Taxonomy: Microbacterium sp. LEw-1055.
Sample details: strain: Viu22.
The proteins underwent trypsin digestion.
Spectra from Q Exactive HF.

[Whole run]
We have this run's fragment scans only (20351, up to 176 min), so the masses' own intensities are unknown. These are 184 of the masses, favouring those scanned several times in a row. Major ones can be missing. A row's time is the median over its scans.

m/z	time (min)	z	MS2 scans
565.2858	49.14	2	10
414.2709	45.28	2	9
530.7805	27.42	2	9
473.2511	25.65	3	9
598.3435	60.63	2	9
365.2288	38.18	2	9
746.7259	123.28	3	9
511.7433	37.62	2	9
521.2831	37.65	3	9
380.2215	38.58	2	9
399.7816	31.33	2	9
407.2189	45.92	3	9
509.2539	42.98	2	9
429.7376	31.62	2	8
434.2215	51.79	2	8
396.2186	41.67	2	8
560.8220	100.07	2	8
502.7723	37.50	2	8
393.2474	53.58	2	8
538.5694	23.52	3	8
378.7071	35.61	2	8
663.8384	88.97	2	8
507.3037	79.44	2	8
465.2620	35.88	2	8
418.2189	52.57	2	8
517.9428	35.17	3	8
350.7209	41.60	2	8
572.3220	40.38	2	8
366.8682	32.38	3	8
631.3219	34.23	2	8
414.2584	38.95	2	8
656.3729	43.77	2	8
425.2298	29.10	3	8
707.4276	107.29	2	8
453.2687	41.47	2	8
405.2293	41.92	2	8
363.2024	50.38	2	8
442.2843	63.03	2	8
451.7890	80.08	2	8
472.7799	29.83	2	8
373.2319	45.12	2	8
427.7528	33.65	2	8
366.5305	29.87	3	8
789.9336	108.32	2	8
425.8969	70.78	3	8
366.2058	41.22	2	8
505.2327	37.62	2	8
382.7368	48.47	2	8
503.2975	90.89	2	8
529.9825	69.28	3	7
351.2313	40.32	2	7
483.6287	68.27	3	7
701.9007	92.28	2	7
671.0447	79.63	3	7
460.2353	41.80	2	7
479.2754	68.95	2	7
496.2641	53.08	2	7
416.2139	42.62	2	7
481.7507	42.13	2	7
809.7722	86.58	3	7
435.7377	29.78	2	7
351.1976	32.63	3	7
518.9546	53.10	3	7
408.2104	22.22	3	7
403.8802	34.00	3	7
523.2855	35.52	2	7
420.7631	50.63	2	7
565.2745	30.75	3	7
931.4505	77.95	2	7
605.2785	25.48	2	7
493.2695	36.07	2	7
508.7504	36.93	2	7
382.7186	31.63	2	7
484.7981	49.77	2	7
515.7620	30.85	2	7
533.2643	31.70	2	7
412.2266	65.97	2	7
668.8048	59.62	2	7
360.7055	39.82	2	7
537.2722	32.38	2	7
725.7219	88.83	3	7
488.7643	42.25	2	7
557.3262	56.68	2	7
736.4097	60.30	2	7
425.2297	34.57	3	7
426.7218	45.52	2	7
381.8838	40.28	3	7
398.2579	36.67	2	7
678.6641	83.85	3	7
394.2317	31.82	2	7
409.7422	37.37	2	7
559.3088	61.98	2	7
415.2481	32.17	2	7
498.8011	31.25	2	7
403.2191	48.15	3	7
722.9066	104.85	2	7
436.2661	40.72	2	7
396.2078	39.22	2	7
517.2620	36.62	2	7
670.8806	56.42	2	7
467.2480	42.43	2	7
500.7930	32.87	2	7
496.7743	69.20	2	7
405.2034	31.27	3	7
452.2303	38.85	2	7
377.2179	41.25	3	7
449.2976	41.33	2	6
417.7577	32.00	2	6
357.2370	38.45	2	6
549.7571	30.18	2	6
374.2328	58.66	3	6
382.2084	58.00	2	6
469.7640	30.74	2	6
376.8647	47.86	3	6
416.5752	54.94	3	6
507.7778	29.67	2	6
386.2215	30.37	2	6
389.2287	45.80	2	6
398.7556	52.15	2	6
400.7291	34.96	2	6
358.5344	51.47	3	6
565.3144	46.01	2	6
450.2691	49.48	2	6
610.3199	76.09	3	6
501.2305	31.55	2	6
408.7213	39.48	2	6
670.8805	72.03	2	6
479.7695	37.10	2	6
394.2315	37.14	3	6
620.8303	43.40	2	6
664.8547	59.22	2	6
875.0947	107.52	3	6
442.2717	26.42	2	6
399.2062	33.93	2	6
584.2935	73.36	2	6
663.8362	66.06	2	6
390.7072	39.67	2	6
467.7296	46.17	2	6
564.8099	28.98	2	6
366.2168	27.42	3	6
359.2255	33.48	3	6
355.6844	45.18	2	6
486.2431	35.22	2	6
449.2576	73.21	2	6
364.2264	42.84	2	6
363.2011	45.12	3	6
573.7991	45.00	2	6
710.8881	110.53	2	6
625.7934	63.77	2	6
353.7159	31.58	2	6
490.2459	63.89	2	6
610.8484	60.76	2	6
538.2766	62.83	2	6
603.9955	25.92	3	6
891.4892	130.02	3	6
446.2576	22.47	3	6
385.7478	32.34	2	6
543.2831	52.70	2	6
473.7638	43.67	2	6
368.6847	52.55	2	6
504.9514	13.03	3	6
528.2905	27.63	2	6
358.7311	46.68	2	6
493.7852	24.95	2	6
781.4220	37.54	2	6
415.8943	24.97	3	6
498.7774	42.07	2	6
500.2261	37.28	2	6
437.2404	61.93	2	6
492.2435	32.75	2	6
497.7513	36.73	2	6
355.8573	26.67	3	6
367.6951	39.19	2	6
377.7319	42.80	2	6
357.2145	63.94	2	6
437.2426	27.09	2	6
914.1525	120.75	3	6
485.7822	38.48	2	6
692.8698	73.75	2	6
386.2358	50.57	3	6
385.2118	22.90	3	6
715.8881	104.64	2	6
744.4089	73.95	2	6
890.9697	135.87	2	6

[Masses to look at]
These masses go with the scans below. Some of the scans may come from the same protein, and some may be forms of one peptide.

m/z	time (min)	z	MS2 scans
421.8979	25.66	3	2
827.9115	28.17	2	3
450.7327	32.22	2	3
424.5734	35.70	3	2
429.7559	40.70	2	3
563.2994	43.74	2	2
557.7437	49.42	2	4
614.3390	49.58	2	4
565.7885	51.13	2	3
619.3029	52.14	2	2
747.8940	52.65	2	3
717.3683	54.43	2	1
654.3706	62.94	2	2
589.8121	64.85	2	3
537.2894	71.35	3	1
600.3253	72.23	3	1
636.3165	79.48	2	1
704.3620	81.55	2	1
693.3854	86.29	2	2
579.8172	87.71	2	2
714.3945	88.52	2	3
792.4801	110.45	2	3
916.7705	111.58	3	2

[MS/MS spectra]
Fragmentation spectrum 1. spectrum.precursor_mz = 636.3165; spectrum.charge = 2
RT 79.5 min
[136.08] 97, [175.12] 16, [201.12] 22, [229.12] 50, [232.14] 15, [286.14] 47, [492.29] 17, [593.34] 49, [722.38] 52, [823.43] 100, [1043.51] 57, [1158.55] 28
Hits:
- IDGYTETIFGR: confident
Assigned peaks:
m/z 175.12: y1
m/z 232.14: y2
m/z 492.29: y4
m/z 593.34: y5
m/z 722.38: y6
m/z 823.43: y7
m/z 1043.51: y9
m/z 1158.55: y10
m/z 229.12: b2
m/z 286.14: b3
m/z 201.12: a2
m/z 136.08: Imm-Y

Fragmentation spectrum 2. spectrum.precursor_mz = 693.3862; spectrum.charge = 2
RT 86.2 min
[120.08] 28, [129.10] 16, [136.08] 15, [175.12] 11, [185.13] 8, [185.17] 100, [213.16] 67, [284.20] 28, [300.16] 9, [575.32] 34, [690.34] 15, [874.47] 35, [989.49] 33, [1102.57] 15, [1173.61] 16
Hits:
- VIALDALDAETVR: confident
Assigned peaks:
m/z 175.12: y1
m/z 575.32: y5
m/z 690.34: y6
m/z 874.47: y8
m/z 989.49: y9
m/z 1102.57: y10
m/z 1173.61: y11
m/z 213.16: b2
m/z 284.20: b3
m/z 185.17: a2
m/z 185.13: internal IA
m/z 300.16: internal ALD

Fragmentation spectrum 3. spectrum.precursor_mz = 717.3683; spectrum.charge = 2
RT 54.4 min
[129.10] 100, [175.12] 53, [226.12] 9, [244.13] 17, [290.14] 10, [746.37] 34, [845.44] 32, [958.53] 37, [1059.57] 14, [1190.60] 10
Hits:
- MDKTIVVEVEDR: confident
Assigned peaks:
m/z 175.12: y1
m/z 290.14: y2
m/z 746.37: y6
m/z 845.44: y7
m/z 958.53: y8
m/z 1059.57: y9
m/z 244.13: internal DK

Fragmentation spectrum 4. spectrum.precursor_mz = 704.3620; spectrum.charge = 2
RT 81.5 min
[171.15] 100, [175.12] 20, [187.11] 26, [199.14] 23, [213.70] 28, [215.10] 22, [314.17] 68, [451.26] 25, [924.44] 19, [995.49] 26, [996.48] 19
Hits:
- VVDVADATADYLR: confident
Assigned peaks:
m/z 175.12: y1
m/z 451.26: y3
m/z 924.44: y8
m/z 995.49: y9
m/z 199.14: b2
m/z 314.17: b3
m/z 171.15: a2
m/z 187.11: internal VD-CO
m/z 215.10: internal VD

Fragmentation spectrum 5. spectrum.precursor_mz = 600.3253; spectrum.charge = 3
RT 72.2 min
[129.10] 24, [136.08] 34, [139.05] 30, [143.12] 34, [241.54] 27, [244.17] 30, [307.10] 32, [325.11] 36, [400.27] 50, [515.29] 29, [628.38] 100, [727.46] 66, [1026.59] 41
Hits:
- QGSSAGLTAADLVLDRPK: probable
Assigned peaks:
m/z 244.17: y2
m/z 400.27: y3
m/z 515.29: y4
m/z 628.38: y5
m/z 727.46: y6
m/z 1026.59: y9
m/z 129.10: y1-H2O

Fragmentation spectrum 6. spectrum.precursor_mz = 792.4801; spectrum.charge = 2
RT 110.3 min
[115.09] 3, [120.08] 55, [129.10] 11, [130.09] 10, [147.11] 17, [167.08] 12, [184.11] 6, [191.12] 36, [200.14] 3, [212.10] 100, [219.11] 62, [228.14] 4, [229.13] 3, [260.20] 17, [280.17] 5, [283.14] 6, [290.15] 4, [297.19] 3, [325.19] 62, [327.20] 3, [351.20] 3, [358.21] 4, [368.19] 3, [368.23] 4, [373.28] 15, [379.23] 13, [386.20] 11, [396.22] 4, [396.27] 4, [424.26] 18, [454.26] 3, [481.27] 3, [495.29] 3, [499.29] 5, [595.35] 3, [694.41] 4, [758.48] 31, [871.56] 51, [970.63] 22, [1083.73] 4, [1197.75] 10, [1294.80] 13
Hits:
- FAAPNLVLGNTILLK: confident
Assigned peaks:
m/z 147.11: y1
m/z 260.20: y2
m/z 373.28: y3
m/z 758.48: y7
m/z 871.56: y8
m/z 970.63: y9
m/z 1083.73: y10
m/z 1197.75: y11
m/z 1294.80: y12
m/z 219.11: b2
m/z 290.15: b3
m/z 129.10: y1-H2O
m/z 130.09: y1-NH3
m/z 191.12: a2
m/z 184.11: internal PN-CO
m/z 200.14: internal NL-CO
m/z 212.10: internal PN
m/z 228.14: internal NL
m/z 283.14: internal APN
m/z 325.19: internal PNL
m/z 327.20: internal NLV
m/z 386.20: internal LGNT
m/z 424.26: internal PNLV
m/z 120.08: Imm-F

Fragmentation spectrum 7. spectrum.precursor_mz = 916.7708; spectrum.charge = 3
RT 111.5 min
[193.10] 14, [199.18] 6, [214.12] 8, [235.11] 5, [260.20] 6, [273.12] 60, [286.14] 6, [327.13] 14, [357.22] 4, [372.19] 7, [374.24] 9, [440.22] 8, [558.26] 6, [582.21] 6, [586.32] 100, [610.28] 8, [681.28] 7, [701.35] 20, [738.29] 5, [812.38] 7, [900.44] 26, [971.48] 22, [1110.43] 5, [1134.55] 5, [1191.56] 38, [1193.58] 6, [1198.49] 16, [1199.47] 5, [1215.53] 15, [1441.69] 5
Hits: no confident match

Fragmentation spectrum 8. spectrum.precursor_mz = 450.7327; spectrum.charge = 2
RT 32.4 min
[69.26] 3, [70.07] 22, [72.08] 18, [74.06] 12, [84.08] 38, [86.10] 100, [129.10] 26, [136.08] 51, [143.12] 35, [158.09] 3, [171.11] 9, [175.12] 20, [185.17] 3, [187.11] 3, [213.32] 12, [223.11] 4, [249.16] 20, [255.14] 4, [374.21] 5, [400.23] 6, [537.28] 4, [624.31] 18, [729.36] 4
Hits:
- IYSYGAAR: confident
Assigned peaks:
m/z 175.12: y1
m/z 374.21: y4
m/z 537.28: y5
m/z 624.31: y6
m/z 158.09: y1-NH3
m/z 249.16: a2
m/z 86.10: Imm-L/I
m/z 136.08: Imm-Y

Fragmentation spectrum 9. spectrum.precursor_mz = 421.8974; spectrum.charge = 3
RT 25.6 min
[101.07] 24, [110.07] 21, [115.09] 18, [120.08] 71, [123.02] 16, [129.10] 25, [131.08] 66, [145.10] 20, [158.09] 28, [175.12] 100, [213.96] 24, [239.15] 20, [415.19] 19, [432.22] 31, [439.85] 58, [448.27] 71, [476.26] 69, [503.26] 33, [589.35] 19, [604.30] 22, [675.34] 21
Hits:
- VRGYIATAQER: confident
Assigned peaks:
m/z 175.12: y1
m/z 432.22: y3
m/z 503.26: y4
m/z 604.30: y5
m/z 675.34: y6
m/z 476.26: b4
m/z 589.35: b5
m/z 158.09: y1-NH3
m/z 415.19: y3-NH3
m/z 239.15: b2-NH3
m/z 448.27: a4
m/z 101.07: Imm-Q

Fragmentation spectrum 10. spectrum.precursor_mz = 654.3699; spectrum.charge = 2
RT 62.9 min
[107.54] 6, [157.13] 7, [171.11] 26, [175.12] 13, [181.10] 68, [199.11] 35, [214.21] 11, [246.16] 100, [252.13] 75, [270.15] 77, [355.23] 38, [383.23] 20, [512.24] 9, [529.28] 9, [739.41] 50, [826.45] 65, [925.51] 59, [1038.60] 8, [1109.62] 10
Hits:
- PTAIVSPLPADAR: confident
Assigned peaks:
m/z 175.12: y1
m/z 246.16: y2
m/z 529.28: y5
m/z 739.41: y7
m/z 826.45: y8
m/z 925.51: y9
m/z 1038.60: y10
m/z 1109.62: y11
m/z 199.11: b2
m/z 270.15: b3
m/z 383.23: b4
m/z 512.24: y5-NH3
m/z 181.10: b2-H2O
m/z 252.13: b3-H2O
m/z 171.11: a2
m/z 355.23: a4

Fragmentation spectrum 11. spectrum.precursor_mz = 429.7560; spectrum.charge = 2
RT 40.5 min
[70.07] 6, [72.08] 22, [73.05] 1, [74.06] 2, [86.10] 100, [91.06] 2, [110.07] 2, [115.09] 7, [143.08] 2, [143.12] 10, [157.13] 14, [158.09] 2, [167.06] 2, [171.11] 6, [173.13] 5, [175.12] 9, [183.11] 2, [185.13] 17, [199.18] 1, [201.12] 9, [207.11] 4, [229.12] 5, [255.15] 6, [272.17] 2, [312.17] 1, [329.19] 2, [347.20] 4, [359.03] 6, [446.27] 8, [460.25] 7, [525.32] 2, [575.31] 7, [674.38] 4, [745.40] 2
Hits:
- LAVEVTAR: confident
Assigned peaks:
m/z 175.12: y1
m/z 347.20: y3
m/z 446.27: y4
m/z 575.31: y5
m/z 674.38: y6
m/z 185.13: b2
m/z 158.09: y1-NH3
m/z 329.19: y3-H2O
m/z 157.13: a2
m/z 143.12: internal AV-CO
m/z 171.11: internal AV
m/z 173.13: internal VT-CO
m/z 183.11: internal VT-H2O
m/z 201.12: internal VT
m/z 229.12: internal VE
m/z 72.08: Imm-V
m/z 74.06: Imm-T
m/z 86.10: Imm-L/I

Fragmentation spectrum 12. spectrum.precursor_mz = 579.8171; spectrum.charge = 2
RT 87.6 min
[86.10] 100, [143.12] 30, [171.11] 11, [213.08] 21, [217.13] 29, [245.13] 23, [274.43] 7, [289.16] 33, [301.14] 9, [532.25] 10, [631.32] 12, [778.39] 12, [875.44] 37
Hits:
- GLLPFVQDNR: confident
Assigned peaks:
m/z 289.16: y2
m/z 532.25: y4
m/z 631.32: y5
m/z 778.39: y6
m/z 875.44: y7
m/z 171.11: b2
m/z 143.12: a2
m/z 217.13: internal PF-CO
m/z 245.13: internal PF
m/z 86.10: Imm-L/I

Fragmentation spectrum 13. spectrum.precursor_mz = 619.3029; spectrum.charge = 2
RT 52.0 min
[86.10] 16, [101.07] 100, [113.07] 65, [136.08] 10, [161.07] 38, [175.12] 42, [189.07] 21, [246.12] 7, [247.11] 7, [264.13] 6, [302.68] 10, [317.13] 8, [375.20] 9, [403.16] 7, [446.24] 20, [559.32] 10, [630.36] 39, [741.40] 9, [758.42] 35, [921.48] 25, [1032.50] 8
Hits:
- GMQYQALAAER: confident
Assigned peaks:
m/z 175.12: y1
m/z 375.20: y3
m/z 446.24: y4
m/z 559.32: y5
m/z 630.36: y6
m/z 758.42: y7
m/z 921.48: y8
m/z 189.07: b2
m/z 317.13: b3
m/z 741.40: y7-NH3
m/z 1032.50: y9-NH3
m/z 161.07: a2
m/z 86.10: Imm-L/I
m/z 101.07: Imm-Q
m/z 136.08: Imm-Y

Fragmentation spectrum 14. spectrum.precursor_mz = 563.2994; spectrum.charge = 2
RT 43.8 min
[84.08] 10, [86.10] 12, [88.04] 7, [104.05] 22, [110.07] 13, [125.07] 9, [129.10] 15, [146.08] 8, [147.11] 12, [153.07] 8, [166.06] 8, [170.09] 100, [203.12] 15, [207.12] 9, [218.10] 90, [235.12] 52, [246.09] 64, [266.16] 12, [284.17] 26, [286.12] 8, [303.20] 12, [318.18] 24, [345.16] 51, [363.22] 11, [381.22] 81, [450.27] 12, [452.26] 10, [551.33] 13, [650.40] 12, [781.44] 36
Hits:
- NMVMVVAPHK: confident
Assigned peaks:
m/z 147.11: y1
m/z 284.17: y2
m/z 381.22: y3
m/z 452.26: y4
m/z 551.33: y5
m/z 650.40: y6
m/z 781.44: y7
m/z 246.09: b2
m/z 345.16: b3
m/z 129.10: y1-H2O
m/z 266.16: y2-H2O
m/z 363.22: y3-H2O
m/z 218.10: a2
m/z 207.12: internal PH-CO
m/z 235.12: internal PH
m/z 84.08: Imm-K-NH3
m/z 104.05: Imm-M
m/z 110.07: Imm-H

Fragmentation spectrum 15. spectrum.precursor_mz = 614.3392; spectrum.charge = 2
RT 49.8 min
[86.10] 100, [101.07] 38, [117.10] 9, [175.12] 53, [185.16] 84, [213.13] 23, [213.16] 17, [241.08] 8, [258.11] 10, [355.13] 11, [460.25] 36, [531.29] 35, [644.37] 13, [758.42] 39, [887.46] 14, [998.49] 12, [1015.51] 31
Hits:
- LVQENLAGVER: confident
Assigned peaks:
m/z 175.12: y1
m/z 460.25: y4
m/z 531.29: y5
m/z 644.37: y6
m/z 758.42: y7
m/z 887.46: y8
m/z 1015.51: y9
m/z 213.16: b2
m/z 998.49: y9-NH3
m/z 185.16: a2
m/z 258.11: internal QE
m/z 86.10: Imm-L/I
m/z 101.07: Imm-Q

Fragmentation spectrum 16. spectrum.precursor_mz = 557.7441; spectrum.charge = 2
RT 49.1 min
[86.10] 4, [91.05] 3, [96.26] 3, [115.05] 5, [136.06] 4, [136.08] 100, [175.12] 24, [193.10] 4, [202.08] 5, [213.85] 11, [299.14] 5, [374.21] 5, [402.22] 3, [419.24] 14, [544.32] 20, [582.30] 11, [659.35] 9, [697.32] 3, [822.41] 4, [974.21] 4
Hits:
- SNDTDYPFR: confident
Assigned peaks:
m/z 175.12: y1
m/z 419.24: y3
m/z 582.30: y4
m/z 202.08: b2
m/z 402.22: y3-NH3
m/z 136.08: Imm-Y
Likely also present: AGYYDGIGAAR, charge 2, m/z 557.27; its peaks: y4 374.21, y6 544.32, y7 659.35, y8 822.41

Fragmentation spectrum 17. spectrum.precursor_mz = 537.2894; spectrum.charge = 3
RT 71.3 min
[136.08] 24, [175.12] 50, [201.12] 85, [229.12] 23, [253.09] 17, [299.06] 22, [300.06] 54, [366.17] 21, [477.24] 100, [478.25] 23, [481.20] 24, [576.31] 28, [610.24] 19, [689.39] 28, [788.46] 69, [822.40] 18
Hits:
- VEDIDHIVLVGGSTR: probable
Assigned peaks:
m/z 175.12: y1
m/z 477.24: y5
m/z 576.31: y6
m/z 689.39: y7
m/z 788.46: y8
m/z 229.12: b2
m/z 822.40: b7
m/z 201.12: a2
m/z 253.09: internal DH
m/z 366.17: internal IDH
m/z 481.20: internal DIDH

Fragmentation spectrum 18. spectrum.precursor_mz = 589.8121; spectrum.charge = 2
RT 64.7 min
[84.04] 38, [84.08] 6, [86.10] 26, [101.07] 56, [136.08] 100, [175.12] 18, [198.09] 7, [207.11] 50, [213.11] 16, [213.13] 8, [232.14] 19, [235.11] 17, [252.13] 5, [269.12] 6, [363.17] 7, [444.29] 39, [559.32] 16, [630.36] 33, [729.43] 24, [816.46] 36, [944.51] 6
Hits:
- YAQSVADLVGR: confident
Assigned peaks:
m/z 175.12: y1
m/z 232.14: y2
m/z 444.29: y4
m/z 559.32: y5
m/z 630.36: y6
m/z 729.43: y7
m/z 816.46: y8
m/z 944.51: y9
m/z 235.11: b2
m/z 363.17: b3
m/z 207.11: a2
m/z 84.04: Imm-Q-NH3
m/z 86.10: Imm-L/I
m/z 101.07: Imm-Q
m/z 136.08: Imm-Y

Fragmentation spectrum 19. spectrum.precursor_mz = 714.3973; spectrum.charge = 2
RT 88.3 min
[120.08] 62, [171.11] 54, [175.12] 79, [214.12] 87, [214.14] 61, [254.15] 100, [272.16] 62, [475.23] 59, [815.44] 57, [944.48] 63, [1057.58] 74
Hits:
- VATVLEGLGIGAGDR: confident
Assigned peaks:
m/z 175.12: y1
m/z 475.23: y5
m/z 815.44: y9
m/z 944.48: y10
m/z 1057.58: y11
m/z 171.11: b2
m/z 272.16: b3
m/z 254.15: b3-H2O

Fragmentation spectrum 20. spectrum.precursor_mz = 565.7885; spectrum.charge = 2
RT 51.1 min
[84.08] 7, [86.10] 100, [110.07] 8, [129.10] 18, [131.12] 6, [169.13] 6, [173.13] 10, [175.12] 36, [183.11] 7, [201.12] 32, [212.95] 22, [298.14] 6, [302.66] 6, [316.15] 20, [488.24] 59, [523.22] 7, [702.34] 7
Hits:
- LSDIVDPTDR: confident
Assigned peaks:
m/z 175.12: y1
m/z 488.24: y4
m/z 702.34: y6
m/z 201.12: b2
m/z 316.15: b3
m/z 183.11: b2-H2O
m/z 298.14: b3-H2O
m/z 173.13: a2
m/z 86.10: Imm-L/I

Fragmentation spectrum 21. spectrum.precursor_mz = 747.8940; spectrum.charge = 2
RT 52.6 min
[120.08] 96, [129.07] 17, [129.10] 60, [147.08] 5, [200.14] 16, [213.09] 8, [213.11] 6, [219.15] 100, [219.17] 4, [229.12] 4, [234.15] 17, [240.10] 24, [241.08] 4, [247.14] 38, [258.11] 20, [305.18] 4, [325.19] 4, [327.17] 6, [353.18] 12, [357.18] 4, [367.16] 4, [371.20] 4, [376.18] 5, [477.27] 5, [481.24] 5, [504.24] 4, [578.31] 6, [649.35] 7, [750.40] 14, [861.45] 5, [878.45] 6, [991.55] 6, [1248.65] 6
Hits:
- FVEQLQTATATAKS: confident
Assigned peaks:
m/z 234.15: y2
m/z 305.18: y3
m/z 477.27: y5
m/z 578.31: y6
m/z 649.35: y7
m/z 750.40: y8
m/z 878.45: y9
m/z 991.55: y10
m/z 1248.65: y12
m/z 247.14: b2
m/z 376.18: b3
m/z 504.24: b4
m/z 861.45: y9-NH3
m/z 219.15: a2
m/z 200.14: internal AK
m/z 229.12: internal VE
m/z 240.10: internal EQ-H2O
m/z 258.11: internal EQ
m/z 353.18: internal EQL-H2O
m/z 357.18: internal VEQ
m/z 371.20: internal EQL
m/z 120.08: Imm-F

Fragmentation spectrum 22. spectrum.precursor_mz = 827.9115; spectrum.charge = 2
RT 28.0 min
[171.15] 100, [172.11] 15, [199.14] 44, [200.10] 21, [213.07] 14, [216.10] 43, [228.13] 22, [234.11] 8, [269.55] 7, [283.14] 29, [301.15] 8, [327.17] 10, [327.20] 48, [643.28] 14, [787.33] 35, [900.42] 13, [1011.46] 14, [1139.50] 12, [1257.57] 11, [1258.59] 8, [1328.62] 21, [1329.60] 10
Hits:
- VVQATQQLGSHGQSQS: probable
Assigned peaks:
m/z 234.11: y2
m/z 643.28: y6
m/z 787.33: y8
m/z 900.42: y9
m/z 1257.57: y12
m/z 1328.62: y13
m/z 199.14: b2
m/z 327.20: b3
m/z 216.10: y2-H2O
m/z 1011.46: y10-NH3
m/z 1139.50: y11-NH3
m/z 171.15: a2
m/z 172.11: internal QA-CO
m/z 200.10: internal QA
m/z 228.13: internal VQ
m/z 283.14: internal QAT-H2O
m/z 301.15: internal QAT

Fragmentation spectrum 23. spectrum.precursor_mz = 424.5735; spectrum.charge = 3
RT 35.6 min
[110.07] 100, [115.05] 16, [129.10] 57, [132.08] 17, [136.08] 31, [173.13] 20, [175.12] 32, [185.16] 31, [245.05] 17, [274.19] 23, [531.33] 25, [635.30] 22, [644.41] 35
Hits:
- NQANTVLKEVR: probable
Assigned peaks:
m/z 175.12: y1
m/z 274.19: y2
m/z 531.33: y4
m/z 644.41: y5

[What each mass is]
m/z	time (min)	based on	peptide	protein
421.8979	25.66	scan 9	VRGYIATAQER	-
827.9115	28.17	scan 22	VVQATQQLGSHGQSQS	-
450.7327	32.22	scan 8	IYSYGAAR	a variant or close relative of fabH
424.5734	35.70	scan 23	NQANTVLKEVR	infC
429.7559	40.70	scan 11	LAVEVTAR	Xaa-Pro aminopeptidase (A0A147FAE5)
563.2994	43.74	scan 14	NMVMVVAPHK	infC
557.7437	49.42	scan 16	SNDTDYPFR	Xaa-Pro aminopeptidase (A0A147FAE5)
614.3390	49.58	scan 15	LVQENLAGVER	-
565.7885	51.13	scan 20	LSDIVDPTDR	fabH
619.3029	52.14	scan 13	GMQYQALAAER	-
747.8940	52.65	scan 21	FVEQLQTATATAKS	-
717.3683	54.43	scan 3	MDKTIVVEVEDR	rpsQ
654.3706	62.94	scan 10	PTAIVSPLPADAR	-
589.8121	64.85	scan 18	YAQSVADLVGR	-
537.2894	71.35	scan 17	VEDIDHIVLVGGSTR	-
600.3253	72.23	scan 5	QGSSAGLTAADLVLDRPK	-
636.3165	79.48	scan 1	IDGYTETIFGR	-
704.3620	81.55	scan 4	VVDVADATADYLR	-
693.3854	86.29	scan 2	VIALDALDAETVR	-
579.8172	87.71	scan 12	GLLPFVQDNR	-
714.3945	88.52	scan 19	VATVLEGLGIGAGDR	-
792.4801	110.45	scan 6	FAAPNLVLGNTILLK	-
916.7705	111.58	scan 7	unlabelled	-

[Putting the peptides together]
- Scans 8 and 20: 2 peptides of Beta-ketoacyl-[acyl-carrier-protein] synthase III (fabH, A0A147EUZ4, Microbacterium testaceum) or of its close relatives.
- Scans 11 and 16: 2 peptides of Xaa-Pro aminopeptidase (RSA3_04850, A0A147FAE5, Microbacterium testaceum). These scans cover residues 102-110 and 227-234 of its 490 residues.
- Scans 14 and 23: 2 peptides of Translation initiation factor IF-3 (infC, A0A4Y3QKJ4, Microbacterium testaceum). These scans cover residues 103-113 and 184-193 of its 233 residues.